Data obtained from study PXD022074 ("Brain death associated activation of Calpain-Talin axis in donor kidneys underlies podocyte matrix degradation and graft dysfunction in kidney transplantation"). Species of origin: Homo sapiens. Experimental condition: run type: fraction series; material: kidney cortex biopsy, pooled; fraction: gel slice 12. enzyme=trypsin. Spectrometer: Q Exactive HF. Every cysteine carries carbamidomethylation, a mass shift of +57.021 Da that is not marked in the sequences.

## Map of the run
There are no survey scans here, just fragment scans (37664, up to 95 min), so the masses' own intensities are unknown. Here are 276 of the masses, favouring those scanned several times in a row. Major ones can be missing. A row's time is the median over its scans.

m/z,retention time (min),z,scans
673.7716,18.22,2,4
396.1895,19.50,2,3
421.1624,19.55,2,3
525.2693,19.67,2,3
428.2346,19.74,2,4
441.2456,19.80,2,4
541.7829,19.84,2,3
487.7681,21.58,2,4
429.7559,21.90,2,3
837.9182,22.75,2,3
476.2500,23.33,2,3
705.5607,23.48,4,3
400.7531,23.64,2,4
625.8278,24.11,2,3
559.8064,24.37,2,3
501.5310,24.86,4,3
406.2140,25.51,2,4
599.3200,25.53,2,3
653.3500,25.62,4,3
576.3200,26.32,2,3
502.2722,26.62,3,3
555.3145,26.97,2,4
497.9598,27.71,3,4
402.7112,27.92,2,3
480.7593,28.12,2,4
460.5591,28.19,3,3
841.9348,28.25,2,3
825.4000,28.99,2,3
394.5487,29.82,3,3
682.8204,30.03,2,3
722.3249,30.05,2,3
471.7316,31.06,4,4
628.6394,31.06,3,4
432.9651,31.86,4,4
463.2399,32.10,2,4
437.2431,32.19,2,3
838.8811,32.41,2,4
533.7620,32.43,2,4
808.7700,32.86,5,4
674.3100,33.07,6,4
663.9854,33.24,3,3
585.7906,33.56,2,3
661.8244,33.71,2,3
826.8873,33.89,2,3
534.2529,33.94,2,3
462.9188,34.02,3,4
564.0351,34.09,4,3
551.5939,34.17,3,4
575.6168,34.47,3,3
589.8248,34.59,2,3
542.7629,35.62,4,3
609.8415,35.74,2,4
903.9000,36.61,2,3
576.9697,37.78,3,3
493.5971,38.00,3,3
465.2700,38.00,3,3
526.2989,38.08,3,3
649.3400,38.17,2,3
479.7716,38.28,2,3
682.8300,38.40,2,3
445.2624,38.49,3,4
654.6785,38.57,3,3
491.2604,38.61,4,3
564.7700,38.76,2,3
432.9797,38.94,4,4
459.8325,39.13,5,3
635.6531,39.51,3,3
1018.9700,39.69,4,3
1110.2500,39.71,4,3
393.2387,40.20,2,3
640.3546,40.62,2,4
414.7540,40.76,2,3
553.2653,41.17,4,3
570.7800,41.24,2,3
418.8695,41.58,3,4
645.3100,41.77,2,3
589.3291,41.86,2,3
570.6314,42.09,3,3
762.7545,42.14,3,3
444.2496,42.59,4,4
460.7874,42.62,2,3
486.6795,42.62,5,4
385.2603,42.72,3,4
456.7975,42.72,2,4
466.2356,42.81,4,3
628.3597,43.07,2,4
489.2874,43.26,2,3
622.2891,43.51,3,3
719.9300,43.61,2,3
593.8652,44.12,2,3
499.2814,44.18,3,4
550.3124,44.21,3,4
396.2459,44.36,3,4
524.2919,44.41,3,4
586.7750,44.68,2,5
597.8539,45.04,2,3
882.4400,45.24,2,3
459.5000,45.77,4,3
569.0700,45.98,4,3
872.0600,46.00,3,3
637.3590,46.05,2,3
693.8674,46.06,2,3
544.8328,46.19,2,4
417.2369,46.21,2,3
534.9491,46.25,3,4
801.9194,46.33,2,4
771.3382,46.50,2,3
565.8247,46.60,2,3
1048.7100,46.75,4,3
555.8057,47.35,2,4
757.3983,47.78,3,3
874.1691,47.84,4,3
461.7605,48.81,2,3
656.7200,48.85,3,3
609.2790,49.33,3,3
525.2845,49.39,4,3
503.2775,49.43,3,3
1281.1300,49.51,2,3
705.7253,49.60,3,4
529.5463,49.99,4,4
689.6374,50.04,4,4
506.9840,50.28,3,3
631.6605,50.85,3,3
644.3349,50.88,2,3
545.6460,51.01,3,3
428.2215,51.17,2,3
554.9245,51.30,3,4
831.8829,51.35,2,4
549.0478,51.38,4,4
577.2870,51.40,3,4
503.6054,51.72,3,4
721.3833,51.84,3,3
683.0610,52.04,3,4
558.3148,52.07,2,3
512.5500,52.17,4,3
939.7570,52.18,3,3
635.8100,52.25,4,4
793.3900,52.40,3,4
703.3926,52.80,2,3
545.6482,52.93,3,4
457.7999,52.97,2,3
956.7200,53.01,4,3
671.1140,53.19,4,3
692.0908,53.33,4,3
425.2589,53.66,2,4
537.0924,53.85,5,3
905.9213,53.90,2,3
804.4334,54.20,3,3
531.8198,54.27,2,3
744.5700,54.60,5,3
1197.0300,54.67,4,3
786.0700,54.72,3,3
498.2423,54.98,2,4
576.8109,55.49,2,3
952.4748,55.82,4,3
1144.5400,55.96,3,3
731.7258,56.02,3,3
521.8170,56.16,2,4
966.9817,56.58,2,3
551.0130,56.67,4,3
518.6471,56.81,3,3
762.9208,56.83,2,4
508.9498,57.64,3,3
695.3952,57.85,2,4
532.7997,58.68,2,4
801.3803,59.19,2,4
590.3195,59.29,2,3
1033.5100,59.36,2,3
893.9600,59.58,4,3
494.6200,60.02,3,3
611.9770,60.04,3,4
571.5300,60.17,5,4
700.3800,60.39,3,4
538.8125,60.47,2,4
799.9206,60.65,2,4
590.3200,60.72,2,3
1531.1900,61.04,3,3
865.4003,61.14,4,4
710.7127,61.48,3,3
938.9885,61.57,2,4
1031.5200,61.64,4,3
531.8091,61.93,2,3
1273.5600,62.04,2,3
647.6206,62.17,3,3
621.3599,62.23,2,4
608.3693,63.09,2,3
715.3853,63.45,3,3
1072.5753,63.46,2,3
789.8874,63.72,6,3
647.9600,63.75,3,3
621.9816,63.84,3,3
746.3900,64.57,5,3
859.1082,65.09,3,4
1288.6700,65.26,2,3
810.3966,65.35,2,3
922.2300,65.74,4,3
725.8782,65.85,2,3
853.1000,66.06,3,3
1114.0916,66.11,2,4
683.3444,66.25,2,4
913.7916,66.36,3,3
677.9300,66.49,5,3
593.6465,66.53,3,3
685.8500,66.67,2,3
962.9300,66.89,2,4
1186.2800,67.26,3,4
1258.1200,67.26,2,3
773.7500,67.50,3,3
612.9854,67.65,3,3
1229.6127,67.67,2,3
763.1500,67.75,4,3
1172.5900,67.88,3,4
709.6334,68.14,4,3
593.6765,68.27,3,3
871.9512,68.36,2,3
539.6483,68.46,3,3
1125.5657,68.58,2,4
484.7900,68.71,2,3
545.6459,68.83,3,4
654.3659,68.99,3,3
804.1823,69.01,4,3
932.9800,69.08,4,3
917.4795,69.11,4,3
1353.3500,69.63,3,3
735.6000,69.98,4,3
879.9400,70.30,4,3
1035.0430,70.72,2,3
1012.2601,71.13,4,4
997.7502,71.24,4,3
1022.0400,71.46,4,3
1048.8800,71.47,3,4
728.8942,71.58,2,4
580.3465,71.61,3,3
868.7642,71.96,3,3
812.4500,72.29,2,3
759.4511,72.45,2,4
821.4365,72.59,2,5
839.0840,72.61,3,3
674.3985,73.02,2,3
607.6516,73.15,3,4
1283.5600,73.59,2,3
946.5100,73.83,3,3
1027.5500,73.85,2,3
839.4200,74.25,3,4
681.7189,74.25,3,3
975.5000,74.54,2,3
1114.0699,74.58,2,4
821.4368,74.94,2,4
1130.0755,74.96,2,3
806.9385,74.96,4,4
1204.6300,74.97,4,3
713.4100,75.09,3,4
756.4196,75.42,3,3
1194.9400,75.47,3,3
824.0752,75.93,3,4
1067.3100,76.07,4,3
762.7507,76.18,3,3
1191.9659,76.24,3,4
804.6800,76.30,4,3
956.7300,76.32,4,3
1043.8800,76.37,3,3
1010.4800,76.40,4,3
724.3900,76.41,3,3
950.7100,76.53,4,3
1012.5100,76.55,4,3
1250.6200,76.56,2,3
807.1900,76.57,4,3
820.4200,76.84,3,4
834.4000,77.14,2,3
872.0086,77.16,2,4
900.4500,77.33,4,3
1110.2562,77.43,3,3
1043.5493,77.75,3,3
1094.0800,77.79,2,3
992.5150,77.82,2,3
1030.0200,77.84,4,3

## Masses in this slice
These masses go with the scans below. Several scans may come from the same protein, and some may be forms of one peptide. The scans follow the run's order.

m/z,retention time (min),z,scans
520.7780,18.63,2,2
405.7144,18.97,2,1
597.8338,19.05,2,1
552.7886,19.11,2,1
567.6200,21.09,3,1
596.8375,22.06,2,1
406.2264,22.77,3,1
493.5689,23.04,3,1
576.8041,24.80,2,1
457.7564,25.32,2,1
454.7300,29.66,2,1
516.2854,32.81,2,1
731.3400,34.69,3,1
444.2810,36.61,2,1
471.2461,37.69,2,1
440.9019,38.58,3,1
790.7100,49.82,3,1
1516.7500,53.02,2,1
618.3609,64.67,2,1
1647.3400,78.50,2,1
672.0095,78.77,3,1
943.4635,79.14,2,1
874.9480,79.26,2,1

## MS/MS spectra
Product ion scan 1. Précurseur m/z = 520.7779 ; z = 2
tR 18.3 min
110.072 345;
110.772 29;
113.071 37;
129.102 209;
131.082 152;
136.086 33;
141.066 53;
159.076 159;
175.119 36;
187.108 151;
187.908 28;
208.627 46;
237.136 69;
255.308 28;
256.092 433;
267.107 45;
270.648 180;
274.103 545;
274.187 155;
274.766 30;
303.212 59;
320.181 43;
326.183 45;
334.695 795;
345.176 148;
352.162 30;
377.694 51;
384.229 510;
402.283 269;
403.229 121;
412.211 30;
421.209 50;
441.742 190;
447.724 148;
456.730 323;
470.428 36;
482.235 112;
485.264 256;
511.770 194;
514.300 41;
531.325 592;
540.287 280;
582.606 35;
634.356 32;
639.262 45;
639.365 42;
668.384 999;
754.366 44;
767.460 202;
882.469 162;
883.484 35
Fragment matches: imm(H) = 110.072 | y1-H2O = 129.102 | a2 = 131.082 | b2-H2O = 141.066 | b2 = 159.076 | int(VH) = 237.136 | b3-H2O = 256.092 | int(HE) = 267.107 | b3 = 274.103 | y2 = 303.212 | y5-NH3 2+ = 326.183 | y5 2+ = 334.695 | int(DVH) = 352.162 | y6 2+ = 384.229 | y3 = 402.283 | y7 2+ = 441.742 | b8 2+ = 447.724 | y8 2+ = 485.264 | prec-H2O 2+ = 511.770 | y4-NH3 = 514.300 | y4 = 531.325 | y5 = 668.384
Best candidate: ASDVHEVRK
Match confidence: 0.99

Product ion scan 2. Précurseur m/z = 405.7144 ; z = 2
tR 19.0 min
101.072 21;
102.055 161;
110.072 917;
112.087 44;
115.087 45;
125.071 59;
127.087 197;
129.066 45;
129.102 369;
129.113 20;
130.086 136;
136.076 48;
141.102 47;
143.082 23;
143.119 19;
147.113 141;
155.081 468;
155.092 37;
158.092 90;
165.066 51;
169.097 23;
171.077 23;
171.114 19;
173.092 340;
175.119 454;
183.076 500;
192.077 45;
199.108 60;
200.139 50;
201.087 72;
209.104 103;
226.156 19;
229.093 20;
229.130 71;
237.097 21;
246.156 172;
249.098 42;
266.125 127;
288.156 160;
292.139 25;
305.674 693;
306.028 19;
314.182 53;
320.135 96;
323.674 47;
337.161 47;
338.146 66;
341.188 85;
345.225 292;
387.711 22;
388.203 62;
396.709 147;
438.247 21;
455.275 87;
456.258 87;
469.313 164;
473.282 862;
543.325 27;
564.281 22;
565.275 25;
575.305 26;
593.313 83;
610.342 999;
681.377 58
Fragment matches: imm(Q) = 101.072 | a1 = 102.055 | imm(H) = 110.072 | imm(R-NH3) = 112.087 | imm(R) = 129.113 | int(VA-CO) = 143.119 | y1-NH3 = 158.092 | int(VA) = 171.114 | a2 = 173.092 | y1 = 175.119 | b2-H2O = 183.076 | b2 = 201.087 | int(AH) = 209.104 | y2-NH3 = 229.130 | y2 = 246.156 | int(HQ) = 266.125 | y5 2+ = 305.674 | b3-H2O = 320.135 | int(AHQ) = 337.161 | b3 = 338.146 | y3 = 345.225 | prec-H2O 2+ = 396.709 | y4-H2O = 455.275 | y4-NH3 = 456.258 | y4 = 473.282 | b5 = 565.275 | y5-NH3 = 593.313 | y5 = 610.342 | y6 = 681.377
Best candidate: [Acetyl]-SAHQVAR
Match confidence: 0.90

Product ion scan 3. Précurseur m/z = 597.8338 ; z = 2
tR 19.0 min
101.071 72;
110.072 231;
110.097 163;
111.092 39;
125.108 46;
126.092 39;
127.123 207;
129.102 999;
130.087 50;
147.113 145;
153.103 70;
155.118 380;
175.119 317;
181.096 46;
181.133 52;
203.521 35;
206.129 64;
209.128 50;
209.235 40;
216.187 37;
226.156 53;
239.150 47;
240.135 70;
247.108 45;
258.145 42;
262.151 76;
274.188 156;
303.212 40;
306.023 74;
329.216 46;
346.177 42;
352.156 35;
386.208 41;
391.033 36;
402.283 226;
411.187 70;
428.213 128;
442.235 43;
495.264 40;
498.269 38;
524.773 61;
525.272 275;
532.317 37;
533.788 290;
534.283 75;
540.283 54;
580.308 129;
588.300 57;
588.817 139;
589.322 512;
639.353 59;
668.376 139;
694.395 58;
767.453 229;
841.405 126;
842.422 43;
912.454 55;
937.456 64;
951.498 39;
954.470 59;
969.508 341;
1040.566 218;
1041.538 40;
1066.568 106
Relative to scan 1, this peptide measures about 154.11 Da heavier. The peaks in common include that scan's y2, y3 and y5. Moved by the same mass, divided by the ion's charge: scan 1's b3 to 428.213 (b4 here), b8 2+ to 524.773 (b9 2+ here).
Fragment matches: imm(H) = 110.072 | a1 = 127.123 | y1-H2O = 129.102 | y1-NH3 = 130.087 | y1 = 147.113 | b1 = 155.118 | b2-NH3 = 209.128 | b2 = 226.156 | y2 = 303.212 | y3 = 402.283 | b4-NH3 = 411.187 | b4 = 428.213 | b9 2+ = 524.773 | prec-H2O 2+ = 588.817 | prec-NH3 2+ = 589.322 | y5 = 668.376 | y6 = 767.453 | y8-H2O = 951.498 | y8 = 969.508 | y9 = 1040.566
Best candidate: [Delta:H(2)C(2)]-KASDVHEVRK
Match confidence: 0.70

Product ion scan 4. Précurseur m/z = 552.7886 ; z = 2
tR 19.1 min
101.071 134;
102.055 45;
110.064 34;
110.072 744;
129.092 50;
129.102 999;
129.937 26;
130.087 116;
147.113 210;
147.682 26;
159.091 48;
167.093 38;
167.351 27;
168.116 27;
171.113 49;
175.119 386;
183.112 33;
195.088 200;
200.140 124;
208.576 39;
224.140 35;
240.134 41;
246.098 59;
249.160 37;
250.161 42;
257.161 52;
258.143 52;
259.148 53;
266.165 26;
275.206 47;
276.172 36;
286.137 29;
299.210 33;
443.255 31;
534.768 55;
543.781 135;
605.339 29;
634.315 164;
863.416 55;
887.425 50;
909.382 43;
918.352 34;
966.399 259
Fragment matches: no assignments
Best candidate: no reliable match

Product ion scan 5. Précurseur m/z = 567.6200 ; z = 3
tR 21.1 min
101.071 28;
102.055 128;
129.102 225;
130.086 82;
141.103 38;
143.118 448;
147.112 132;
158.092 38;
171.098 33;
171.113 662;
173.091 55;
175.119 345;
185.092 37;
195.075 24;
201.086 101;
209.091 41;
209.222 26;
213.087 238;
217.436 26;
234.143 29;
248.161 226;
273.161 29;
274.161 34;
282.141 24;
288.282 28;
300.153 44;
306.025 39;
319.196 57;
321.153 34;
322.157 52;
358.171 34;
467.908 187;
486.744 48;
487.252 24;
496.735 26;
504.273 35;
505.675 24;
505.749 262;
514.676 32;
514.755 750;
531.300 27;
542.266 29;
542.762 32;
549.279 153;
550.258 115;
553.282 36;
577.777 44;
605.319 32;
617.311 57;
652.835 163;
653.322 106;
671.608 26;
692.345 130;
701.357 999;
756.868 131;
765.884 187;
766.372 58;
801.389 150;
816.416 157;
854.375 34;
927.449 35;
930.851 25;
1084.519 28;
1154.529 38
Fragment matches: imm(Q) = 101.071 | imm(E) = 102.055 | y1-H2O = 129.102 | y1-NH3 = 130.086 | a2 = 143.118 | y1 = 147.112 | b2 = 171.113 | int(AT) = 173.091 | int(AE) = 201.086 | y2 = 248.161 | b3-H2O = 282.141 | b3 = 300.153 | y3 = 319.196 | int(TGQA) = 358.171 | y13 3+ = 467.908 | y5-NH3 = 487.252 | b9-NH3 2+ = 496.735 | y5 = 504.273 | int(QREQ) = 542.266 | y10 2+ = 553.282 | y6 = 605.319 | y11 2+ = 617.311 | y12 2+ = 652.835 | y7 = 692.345 | y13 2+ = 701.357 | y14-H2O 2+ = 756.868 | y14 2+ = 765.884 | y15 2+ = 801.389
Best candidate: VAEPAQREQSTGQATK
Match confidence: 0.90

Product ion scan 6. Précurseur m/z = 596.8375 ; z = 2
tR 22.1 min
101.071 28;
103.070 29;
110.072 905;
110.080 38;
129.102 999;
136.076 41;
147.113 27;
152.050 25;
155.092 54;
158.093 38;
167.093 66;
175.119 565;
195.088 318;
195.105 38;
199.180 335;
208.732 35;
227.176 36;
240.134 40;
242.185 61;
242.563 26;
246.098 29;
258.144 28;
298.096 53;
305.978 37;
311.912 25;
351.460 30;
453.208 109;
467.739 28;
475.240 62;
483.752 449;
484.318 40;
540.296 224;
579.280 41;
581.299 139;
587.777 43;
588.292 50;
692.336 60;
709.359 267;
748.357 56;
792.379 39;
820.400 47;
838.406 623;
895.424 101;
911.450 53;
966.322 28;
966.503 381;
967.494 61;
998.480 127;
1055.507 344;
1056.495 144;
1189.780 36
Fragment matches: imm(Q) = 101.071 | imm(Y) = 136.076 | y1-NH3 = 158.093 | y1 = 175.119 | a2 = 199.180 | b2 = 227.176 | int(KE-H2O) = 240.134 | int(LK) = 242.185 | int(KE) = 258.144 | y3 = 453.208 | y7-NH3 2+ = 475.240 | y7 2+ = 483.752 | b4 = 484.318 | y8 2+ = 540.296 | y4 = 581.299 | y5-NH3 = 692.336 | y5 = 709.359 | y6-H2O = 820.400 | y6 = 838.406 | y7 = 966.503
Best candidate: LLKEQKYDR
Match confidence: 0.99

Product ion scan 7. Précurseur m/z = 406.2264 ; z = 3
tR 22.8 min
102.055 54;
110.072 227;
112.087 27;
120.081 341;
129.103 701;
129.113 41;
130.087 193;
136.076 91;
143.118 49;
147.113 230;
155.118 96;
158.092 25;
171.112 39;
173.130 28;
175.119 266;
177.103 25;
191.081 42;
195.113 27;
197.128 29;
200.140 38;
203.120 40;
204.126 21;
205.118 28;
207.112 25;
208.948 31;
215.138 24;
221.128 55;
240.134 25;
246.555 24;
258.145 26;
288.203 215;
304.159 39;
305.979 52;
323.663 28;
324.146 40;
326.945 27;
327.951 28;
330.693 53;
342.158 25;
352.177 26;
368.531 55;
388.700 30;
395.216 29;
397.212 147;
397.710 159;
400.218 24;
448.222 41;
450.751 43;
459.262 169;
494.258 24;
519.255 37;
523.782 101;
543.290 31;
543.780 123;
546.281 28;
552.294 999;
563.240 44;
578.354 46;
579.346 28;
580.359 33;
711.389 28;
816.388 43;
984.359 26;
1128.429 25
Fragment matches: imm(E) = 102.055 | imm(R-NH3) = 112.087 | imm(R) = 129.113 | a2 = 143.118 | y1-NH3 = 158.092 | b2 = 171.112 | y1 = 175.119 | y2 = 288.203 | y5 2+ = 330.693 | y9 3+ = 368.531 | y6 2+ = 395.216 | prec-H2O 3+ = 400.218 | y7-NH3 2+ = 450.751 | y7 2+ = 459.262 | y8 2+ = 523.782 | y9-H2O 2+ = 543.290 | y9-NH3 2+ = 543.780 | y9 2+ = 552.294
Best candidate: LGEKERSELR
Match confidence: 0.99

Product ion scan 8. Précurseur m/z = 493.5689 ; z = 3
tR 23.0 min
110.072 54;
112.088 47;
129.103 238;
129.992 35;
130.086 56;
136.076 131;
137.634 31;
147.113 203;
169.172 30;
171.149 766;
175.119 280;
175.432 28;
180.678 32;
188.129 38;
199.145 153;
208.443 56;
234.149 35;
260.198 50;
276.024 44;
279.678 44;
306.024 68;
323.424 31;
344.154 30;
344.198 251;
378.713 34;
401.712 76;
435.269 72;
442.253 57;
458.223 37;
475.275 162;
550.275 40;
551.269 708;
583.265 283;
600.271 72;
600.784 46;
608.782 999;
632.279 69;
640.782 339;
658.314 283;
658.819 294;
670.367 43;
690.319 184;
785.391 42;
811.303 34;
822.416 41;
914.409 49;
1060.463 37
Fragment matches: imm(R-NH3) = 112.088 | a2 = 171.149 | y1 = 175.119 | b2 = 199.145 | y4 2+ = 279.678 | y5 2+ = 344.198 | y6 2+ = 401.712 | y3-NH3 = 442.253 | y9-CH4SO 2+ = 551.269 | y9 2+ = 583.265 | y10-CH4SO 2+ = 608.782 | y10 2+ = 640.782 | y11-CH4SO 2+ = 658.314 | y11-CH4SO 2+ isotope = 658.819 | y5-NH3 = 670.367 | y11 2+ = 690.319 | y6-NH3 = 785.391
Best candidate: VVDSM[Oxidation]EDEVQRR
Match confidence: 0.99

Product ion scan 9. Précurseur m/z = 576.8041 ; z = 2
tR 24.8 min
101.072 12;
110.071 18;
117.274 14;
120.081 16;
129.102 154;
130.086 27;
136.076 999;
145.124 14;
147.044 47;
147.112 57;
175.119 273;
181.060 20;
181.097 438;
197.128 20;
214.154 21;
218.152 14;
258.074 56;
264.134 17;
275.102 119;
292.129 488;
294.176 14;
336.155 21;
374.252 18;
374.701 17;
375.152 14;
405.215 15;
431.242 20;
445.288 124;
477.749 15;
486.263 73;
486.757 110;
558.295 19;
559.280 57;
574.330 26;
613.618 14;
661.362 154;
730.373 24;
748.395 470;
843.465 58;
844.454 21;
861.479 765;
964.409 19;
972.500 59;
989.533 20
Fragment matches: imm(Q) = 101.072 | imm(Y) = 136.076 | y1 = 175.119 | a2 = 264.134 | b2-NH3 = 275.102 | b2 = 292.129 | y3 = 374.252 | y7 2+ = 374.701 | int(SSEA) = 375.152 | b3 = 405.215 | y8 2+ = 431.242 | y4 = 445.288 | y9-H2O 2+ = 486.263 | y9-NH3 2+ = 486.757 | y5 = 574.330 | y6 = 661.362 | y7 = 748.395 | y8-H2O = 843.465 | y8-NH3 = 844.454 | y8 = 861.479 | y9 = 989.533
Best candidate: YQLSSEAAKR
Match confidence: 0.99

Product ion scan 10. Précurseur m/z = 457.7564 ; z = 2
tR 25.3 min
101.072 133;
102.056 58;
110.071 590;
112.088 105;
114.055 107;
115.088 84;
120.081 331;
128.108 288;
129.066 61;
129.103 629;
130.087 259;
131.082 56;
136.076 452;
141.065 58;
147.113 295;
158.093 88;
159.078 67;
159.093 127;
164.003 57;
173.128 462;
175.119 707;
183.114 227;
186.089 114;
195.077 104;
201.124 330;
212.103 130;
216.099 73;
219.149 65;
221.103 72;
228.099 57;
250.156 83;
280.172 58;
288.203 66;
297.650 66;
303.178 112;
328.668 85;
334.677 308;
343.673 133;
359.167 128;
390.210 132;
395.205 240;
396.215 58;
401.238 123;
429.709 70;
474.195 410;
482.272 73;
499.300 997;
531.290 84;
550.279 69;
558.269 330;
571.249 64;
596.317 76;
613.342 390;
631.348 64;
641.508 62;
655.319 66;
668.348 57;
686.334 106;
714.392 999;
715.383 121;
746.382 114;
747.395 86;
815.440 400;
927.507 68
Fragment matches: imm(R-NH3) = 112.088 | y1-NH3 = 158.093 | a2 = 173.128 | y1 = 175.119 | b2-H2O = 183.114 | b2 = 201.124 | y4 2+ = 250.156 | y2 = 288.203 | y4-NH3 = 482.272 | y4 = 499.300 | y5-NH3 = 596.317 | y5 = 613.342 | y6 = 714.392 | y7 = 815.440
Best candidate: VTTNPNLR
Match confidence: 0.99

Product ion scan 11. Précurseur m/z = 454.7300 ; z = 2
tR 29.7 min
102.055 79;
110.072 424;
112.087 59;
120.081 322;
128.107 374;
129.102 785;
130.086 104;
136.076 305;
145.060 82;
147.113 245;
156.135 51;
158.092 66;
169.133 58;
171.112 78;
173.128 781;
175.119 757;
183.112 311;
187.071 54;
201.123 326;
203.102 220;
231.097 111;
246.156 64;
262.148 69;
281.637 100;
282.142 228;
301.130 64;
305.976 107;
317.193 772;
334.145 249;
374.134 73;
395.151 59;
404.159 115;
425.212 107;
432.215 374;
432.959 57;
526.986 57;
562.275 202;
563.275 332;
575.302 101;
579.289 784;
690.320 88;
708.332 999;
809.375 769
Fragment matches: imm(E) = 102.055 | imm(R-NH3) = 112.087 | imm(F) = 120.081 | y1-NH3 = 158.092 | a2 = 173.128 | y1 = 175.119 | b2-H2O = 183.112 | int(DA) = 187.071 | b2 = 201.123 | int(TE-CO) = 203.102 | int(TE) = 231.097 | y2 = 246.156 | y5-NH3 2+ = 281.637 | y3 = 317.193 | y4 = 432.215 | y5 = 579.289 | y6-H2O = 690.320 | y6 = 708.332 | y7 = 809.375
Best candidate: VTEFDAAR
Match confidence: 0.90

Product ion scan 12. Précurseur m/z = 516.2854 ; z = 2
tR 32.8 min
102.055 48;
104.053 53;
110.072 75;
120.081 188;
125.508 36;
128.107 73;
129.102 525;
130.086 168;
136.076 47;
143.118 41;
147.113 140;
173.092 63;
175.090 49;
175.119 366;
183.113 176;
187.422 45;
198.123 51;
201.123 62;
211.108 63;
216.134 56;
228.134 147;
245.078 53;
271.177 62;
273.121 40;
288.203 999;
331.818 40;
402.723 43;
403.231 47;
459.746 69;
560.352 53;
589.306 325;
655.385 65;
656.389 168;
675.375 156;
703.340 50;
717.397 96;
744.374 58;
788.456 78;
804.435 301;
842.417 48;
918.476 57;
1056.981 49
Fragment matches: y1 = 175.119 | int(SK-H2O) = 198.123 | b2-NH3 = 211.108 | int(SK) = 216.134 | b2 = 228.134 | y2-NH3 = 271.177 | y2 = 288.203 | y6 2+ = 402.723 | y3 = 403.231 | y7 2+ = 459.746 | y4 = 589.306 | y5 = 717.397 | b6 = 744.374 | y6 = 804.435 | y7 = 918.476
Best candidate: LNSKWDLR
Match confidence: 0.99

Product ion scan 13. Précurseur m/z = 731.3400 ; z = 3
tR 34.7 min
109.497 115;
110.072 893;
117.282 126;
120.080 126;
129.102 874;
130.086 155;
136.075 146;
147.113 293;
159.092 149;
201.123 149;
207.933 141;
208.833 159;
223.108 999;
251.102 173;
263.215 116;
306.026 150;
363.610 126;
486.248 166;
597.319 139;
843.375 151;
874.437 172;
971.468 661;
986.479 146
Fragment matches: imm(H) = 110.072 | y1-H2O = 129.102 | y1-NH3 = 130.086 | imm(Y) = 136.075 | y1 = 147.113 | imm(W) = 159.092 | a2 = 223.108 | b2 = 251.102 | y8 2+ = 486.248 | y7 = 874.437 | y8 = 971.468
Best candidate: SYSADGKGTESHPPEDSWLK picked at isotope +1
Match confidence: 0.60

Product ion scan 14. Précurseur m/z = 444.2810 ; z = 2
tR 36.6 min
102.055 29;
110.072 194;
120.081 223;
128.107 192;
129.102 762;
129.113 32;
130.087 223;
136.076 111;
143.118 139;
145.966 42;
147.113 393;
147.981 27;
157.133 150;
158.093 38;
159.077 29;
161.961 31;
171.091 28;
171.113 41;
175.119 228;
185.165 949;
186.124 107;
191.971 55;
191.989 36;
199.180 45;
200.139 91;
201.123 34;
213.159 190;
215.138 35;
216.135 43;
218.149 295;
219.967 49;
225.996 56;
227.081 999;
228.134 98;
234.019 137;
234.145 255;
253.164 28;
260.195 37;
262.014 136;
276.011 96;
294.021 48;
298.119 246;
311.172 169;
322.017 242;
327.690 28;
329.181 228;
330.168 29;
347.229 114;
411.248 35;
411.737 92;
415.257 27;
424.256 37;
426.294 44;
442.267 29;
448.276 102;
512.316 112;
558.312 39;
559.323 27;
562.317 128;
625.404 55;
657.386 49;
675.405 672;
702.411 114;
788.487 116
Fragment matches: y1-H2O = 129.102 | y1-NH3 = 130.087 | y1 = 147.113 | a2 = 185.165 | b2 = 213.159 | y2-H2O = 216.135 | y2 = 234.145 | int(LNT-H2O) = 311.172 | int(LNT) = 329.181 | y3 = 347.229 | int(ILNT) = 442.267 | y4 = 448.276 | y5 = 562.317 | y6 = 675.405 | y7 = 788.487
Best candidate: VILNTLSK
Match confidence: 0.99

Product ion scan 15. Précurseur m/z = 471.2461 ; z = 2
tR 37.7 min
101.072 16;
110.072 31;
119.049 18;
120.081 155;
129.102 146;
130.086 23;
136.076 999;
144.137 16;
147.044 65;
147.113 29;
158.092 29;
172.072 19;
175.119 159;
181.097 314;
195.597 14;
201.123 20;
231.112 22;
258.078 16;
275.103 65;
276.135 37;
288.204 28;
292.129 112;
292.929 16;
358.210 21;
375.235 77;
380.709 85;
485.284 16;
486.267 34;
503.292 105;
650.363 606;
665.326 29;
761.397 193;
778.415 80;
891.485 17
Fragment matches: imm(Q) = 101.072 | imm(F) = 120.081 | imm(Y) = 136.076 | y1-NH3 = 158.092 | y1 = 175.119 | int(SL) = 201.123 | b2-NH3 = 275.103 | int(QF) = 276.135 | y2 = 288.204 | b2 = 292.129 | y3-NH3 = 358.210 | y3 = 375.235 | y6-H2O 2+ = 380.709 | y4-H2O = 485.284 | y4-NH3 = 486.267 | y4 = 503.292 | y5 = 650.363 | y6-NH3 = 761.397 | y6 = 778.415
Best candidate: YQFQSLR
Match confidence: 0.99

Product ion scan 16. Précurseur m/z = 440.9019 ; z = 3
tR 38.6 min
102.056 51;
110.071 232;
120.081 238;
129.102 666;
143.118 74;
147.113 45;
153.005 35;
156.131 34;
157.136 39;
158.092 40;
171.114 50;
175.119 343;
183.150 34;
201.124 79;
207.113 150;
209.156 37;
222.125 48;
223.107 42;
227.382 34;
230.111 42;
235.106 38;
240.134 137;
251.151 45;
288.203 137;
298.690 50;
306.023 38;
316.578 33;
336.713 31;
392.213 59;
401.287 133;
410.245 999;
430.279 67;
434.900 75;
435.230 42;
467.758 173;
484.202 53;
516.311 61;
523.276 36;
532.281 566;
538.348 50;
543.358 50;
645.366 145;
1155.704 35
Fragment matches: a1 = 102.056 | imm(F) = 120.081 | y1-NH3 = 158.092 | y1 = 175.119 | b2-H2O = 240.134 | y2 = 288.203 | y5 2+ = 336.713 | y3 = 401.287 | y6 2+ = 410.245 | prec-H2O 3+ = 434.900 | prec-NH3 3+ = 435.230 | y7 2+ = 467.758 | b4-H2O = 484.202 | y4 = 516.311 | y8-H2O 2+ = 523.276 | y8 2+ = 532.281
Best candidate: EKEDFRDLIR
Match confidence: 0.99

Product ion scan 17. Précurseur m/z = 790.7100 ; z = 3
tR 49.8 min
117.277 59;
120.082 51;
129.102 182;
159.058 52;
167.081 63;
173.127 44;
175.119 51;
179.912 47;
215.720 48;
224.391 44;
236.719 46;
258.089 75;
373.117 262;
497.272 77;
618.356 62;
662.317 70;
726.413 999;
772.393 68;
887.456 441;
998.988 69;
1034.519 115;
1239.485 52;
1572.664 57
Fragment matches: no assignments
Best candidate: no peptide assigned

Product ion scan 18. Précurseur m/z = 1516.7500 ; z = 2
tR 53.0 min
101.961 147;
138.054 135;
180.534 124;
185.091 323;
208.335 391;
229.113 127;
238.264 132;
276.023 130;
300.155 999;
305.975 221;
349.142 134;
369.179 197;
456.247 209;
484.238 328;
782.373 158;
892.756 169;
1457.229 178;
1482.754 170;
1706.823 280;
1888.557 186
Fragment matches: y2-H2O = 185.091 | y3 = 300.155 | y4-H2O = 369.179 | b4 = 456.247 | y5 = 484.238 | b6 = 782.373 | y17 = 1706.823
Best candidate: QVVEYYASQGISPGAPRPCTLATTPSPSP picked at isotope +1
Match confidence: 0.60

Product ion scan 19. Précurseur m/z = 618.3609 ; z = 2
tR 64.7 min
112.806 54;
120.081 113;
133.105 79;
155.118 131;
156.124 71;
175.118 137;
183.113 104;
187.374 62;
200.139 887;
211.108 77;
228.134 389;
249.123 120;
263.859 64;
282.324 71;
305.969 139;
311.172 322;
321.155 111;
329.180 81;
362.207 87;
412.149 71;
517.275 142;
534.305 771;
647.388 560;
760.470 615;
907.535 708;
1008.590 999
Fragment matches: imm(F) = 120.081 | y1 = 175.118 | a2 = 200.139 | b2-NH3 = 211.108 | b2 = 228.134 | int(TF) = 249.123 | b3-H2O = 311.172 | y2-NH3 = 321.155 | b3 = 329.180 | int(LTF) = 362.207 | y4-NH3 = 517.275 | y4 = 534.305 | y5 = 647.388 | y6 = 760.470 | y7 = 907.535 | y8 = 1008.590
Best candidate: NLTFLLPVYR
Match confidence: 0.99

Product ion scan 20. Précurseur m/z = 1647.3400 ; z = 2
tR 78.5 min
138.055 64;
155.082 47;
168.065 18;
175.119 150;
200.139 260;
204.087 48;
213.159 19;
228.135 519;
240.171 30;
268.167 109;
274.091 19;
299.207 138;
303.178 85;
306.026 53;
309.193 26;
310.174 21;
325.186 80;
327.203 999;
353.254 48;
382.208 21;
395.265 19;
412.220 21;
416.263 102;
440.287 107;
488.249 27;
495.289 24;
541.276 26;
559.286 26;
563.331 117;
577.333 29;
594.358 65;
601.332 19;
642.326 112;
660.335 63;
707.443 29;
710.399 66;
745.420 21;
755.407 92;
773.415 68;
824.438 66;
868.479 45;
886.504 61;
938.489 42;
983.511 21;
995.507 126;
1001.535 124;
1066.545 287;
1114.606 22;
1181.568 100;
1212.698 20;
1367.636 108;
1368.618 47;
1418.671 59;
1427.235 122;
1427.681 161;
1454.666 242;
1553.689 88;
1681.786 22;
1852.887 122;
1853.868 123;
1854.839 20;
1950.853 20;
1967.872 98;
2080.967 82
Fragment matches: int(PG) = 155.082 | y1 = 175.119 | a2 = 200.139 | int(LV) = 213.159 | b2 = 228.135 | int(LPG) = 268.167 | a3 = 299.207 | y2 = 303.178 | b3-H2O = 309.193 | b3-NH3 = 310.174 | int(PGIG) = 325.186 | b3 = 327.203 | int(PGIGS) = 412.220 | y3 = 416.263 | b4 = 440.287 | int(PGIGSF) = 559.286 | y4 = 563.331 | b6-NH3 = 577.333 | b6 = 594.358 | b7 = 707.443 | y5 = 710.399 | y6 = 824.438 | y7 = 938.489 | y8 = 995.507 | y9 = 1066.545 | y10 = 1181.568 | b12 = 1212.698 | y12 = 1367.636 | y27-NH3 2+ = 1418.671 | y13 = 1454.666 | y15 = 1681.786 | y18-NH3 = 1950.853 | y18 = 1967.872 | y19 = 2080.967
Best candidate: NLVLPGIGSFTIIDGNQVSGEDAGNNFFLQR picked at isotope +1
Match confidence: 0.98

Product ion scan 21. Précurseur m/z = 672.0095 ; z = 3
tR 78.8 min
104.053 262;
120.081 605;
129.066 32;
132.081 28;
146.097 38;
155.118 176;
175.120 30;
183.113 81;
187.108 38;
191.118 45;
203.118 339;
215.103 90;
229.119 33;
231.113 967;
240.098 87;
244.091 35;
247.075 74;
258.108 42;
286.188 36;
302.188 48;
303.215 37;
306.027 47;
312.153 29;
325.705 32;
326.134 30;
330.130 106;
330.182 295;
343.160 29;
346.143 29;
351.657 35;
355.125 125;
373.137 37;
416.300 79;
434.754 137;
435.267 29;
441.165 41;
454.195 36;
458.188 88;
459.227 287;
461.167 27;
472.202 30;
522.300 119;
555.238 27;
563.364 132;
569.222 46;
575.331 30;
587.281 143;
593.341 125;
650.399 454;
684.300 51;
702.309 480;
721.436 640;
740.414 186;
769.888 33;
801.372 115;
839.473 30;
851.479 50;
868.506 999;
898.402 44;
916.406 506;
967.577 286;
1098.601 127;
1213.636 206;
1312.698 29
Fragment matches: imm(M) = 104.053 | imm(F) = 120.081 | a1 = 146.097 | int(DV-CO) = 187.108 | a2 = 203.118 | int(DV) = 215.103 | int(VE) = 229.119 | b2 = 231.113 | int(EQ-H2O) = 240.098 | int(QD) = 244.091 | int(DM) = 247.075 | int(EQ) = 258.108 | y2-NH3 = 286.188 | a3 = 302.188 | y2 = 303.215 | y5 2+ = 325.705 | int(DVD) = 330.130 | b3 = 330.182 | int(QDV) = 343.160 | int(VDM) = 346.143 | int(EQD-H2O) = 355.125 | int(EQD) = 373.137 | y3 = 416.300 | y7 2+ = 434.754 | int(QDVD) = 458.188 | b4 = 459.227 | int(DVDM) = 461.167 | int(VEQD) = 472.202 | y4 = 563.364 | b5 = 587.281 | y5 = 650.399 | b6-H2O = 684.300 | b6 = 702.309 | y6 = 721.436 | y13-NH3 2+ = 769.888 | b7 = 801.372 | y7-NH3 = 851.479 | y7 = 868.506 | b8-H2O = 898.402 | b8 = 916.406 | y8 = 967.577 | y9 = 1098.601 | y10 = 1213.636 | y11 = 1312.698
Best candidate: [Delta:H(2)C(2)]-FGVEQDVDMVFASFIRK
Match confidence: 0.90

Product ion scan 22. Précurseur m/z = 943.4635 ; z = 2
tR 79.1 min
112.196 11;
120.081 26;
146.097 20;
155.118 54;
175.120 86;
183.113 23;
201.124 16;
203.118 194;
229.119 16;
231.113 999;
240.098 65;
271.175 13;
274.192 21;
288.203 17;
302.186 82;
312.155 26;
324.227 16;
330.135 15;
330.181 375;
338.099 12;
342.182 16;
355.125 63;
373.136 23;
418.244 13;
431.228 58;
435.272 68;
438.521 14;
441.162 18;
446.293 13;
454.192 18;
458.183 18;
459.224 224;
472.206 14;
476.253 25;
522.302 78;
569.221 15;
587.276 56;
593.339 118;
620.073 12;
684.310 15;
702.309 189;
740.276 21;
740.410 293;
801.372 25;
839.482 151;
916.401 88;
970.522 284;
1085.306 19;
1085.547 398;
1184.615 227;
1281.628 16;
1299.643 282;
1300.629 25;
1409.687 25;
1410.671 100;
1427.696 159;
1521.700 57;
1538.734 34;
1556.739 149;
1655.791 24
Relative to scan 21, this peptide measures about 128.09 Da lighter. Recurring here: that scan's b2, b3, b4, b5, b6, b7 and b8. Shifted by that mass: scan 21's y2 to 175.120 (y1 here), y3 to 288.203 (y2 here), y4 to 435.272 (y3 here), y5 to 522.302 (y4 here), y6 to 593.339 (y5 here).
Fragment matches: imm(F) = 120.081 | a1 = 146.097 | y1 = 175.120 | int(VE-CO) = 201.124 | a2 = 203.118 | int(VE) = 229.119 | b2 = 231.113 | y2-NH3 = 271.175 | y2 = 288.203 | a3 = 302.186 | b3 = 330.181 | int(EQD-H2O) = 355.125 | int(EQD) = 373.136 | y3-NH3 = 418.244 | a4 = 431.228 | y3 = 435.272 | b4 = 459.224 | int(VEQD) = 472.206 | y4 = 522.302 | b5 = 587.276 | y5 = 593.339 | b6 = 702.309 | y6 = 740.410 | b7 = 801.372 | y7 = 839.482 | b8 = 916.401 | y8 = 970.522 | y9 = 1085.547 | y10 = 1184.615 | y11-H2O = 1281.628 | y11 = 1299.643 | y12-H2O = 1409.687 | y12-NH3 = 1410.671 | y12 = 1427.696 | y13-H2O = 1538.734 | y13 = 1556.739 | y14 = 1655.791
Best candidate: [Delta:H(2)C(2)]-FGVEQDVDMVFASFIR
Match confidence: 0.90

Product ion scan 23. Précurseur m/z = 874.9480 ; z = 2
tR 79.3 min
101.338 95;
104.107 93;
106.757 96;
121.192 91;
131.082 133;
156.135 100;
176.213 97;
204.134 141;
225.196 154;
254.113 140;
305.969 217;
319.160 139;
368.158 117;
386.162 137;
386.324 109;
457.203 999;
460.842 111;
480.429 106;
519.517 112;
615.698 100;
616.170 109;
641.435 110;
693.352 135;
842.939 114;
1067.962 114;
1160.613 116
Fragment matches: y2 = 204.134 | b3-H2O = 254.113 | y3 = 319.160 | b4-H2O = 368.158 | b4 = 386.162 | b5 = 457.203 | y6 = 693.352
Best candidate: [Acetyl]-AGTNALLMLENFIDGK
Match confidence: 0.90

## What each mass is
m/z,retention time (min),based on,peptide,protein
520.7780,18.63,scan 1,ASDVHEVRK,PKM
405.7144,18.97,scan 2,[Acetyl]-SAHQVAR,PKM
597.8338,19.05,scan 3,[Delta:H(2)C(2)]-KASDVHEVRK (uncertain),"PKM, if the peptide is right"
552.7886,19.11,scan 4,not assigned,-
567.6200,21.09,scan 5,VAEPAQREQSTGQATK,CPNE6
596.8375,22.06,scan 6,LLKEQKYDR,NAE1
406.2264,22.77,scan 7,LGEKERSELR,FARSA
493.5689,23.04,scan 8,VVDSM[Oxidation]EDEVQRR,FARSA
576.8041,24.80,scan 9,YQLSSEAAKR,VPS45
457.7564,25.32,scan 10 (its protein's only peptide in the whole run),VTTNPNLR,SMPDL3A (rests on one peptide)
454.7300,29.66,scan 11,VTEFDAAR,VPS45
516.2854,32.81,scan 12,LNSKWDLR,CCT8
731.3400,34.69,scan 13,SYSADGKGTESHPPEDSWLK picked at isotope +1 (uncertain),"TAB1, if the peptide is right"
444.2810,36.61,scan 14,VILNTLSK,ACSM5
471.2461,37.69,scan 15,YQFQSLR,ACSM5
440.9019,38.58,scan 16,EKEDFRDLIR,NAE1
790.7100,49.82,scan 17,not assigned,-
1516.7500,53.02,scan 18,QVVEYYASQGISPGAPRPCTLATTPSPSP picked at isotope +1 (uncertain),"CPNE6, if the peptide is right"
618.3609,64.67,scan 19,NLTFLLPVYR,SLC23A1
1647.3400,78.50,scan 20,NLVLPGIGSFTIIDGNQVSGEDAGNNFFLQR picked at isotope +1,NAE1
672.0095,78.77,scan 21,[Delta:H(2)C(2)]-FGVEQDVDMVFASFIRK,PKM
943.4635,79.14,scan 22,[Delta:H(2)C(2)]-FGVEQDVDMVFASFIR,PKM
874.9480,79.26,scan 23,[Acetyl]-AGTNALLMLENFIDGK,ALDH8A1

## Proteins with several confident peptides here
- Scans 1, 2, 21 and 22: 4 peptides of Pyruvate kinase PKM (PKM, P14618). These scans cover residues 231-256 and 437-443 of its 531 residues. Scan 3 may belong here too.
- Scans 6, 16 and 20: 3 peptides of NEDD8-activating enzyme E1 regulatory subunit (NAE1, Q13564). These scans cover residues 7-15, 48-78 and 239-248 of its 534 residues.
- Scans 7 and 8: 2 peptides of Phenylalanine--tRNA ligase alpha subunit (FARSA, Q9Y285). These scans cover residues 128-139 and 151-160 of its 508 residues.
- Scans 9 and 11: 2 peptides of Vacuolar protein sorting-associated protein 45 (VPS45, Q9NRW7). These scans cover residues 177-186 and 379-386 of its 570 residues.
- Scans 14 and 15: 2 peptides of Acyl-coenzyme A synthetase ACSM5, mitochondrial (ACSM5, Q6NUN0). These scans cover residues 304-311 and 335-341 of its 579 residues.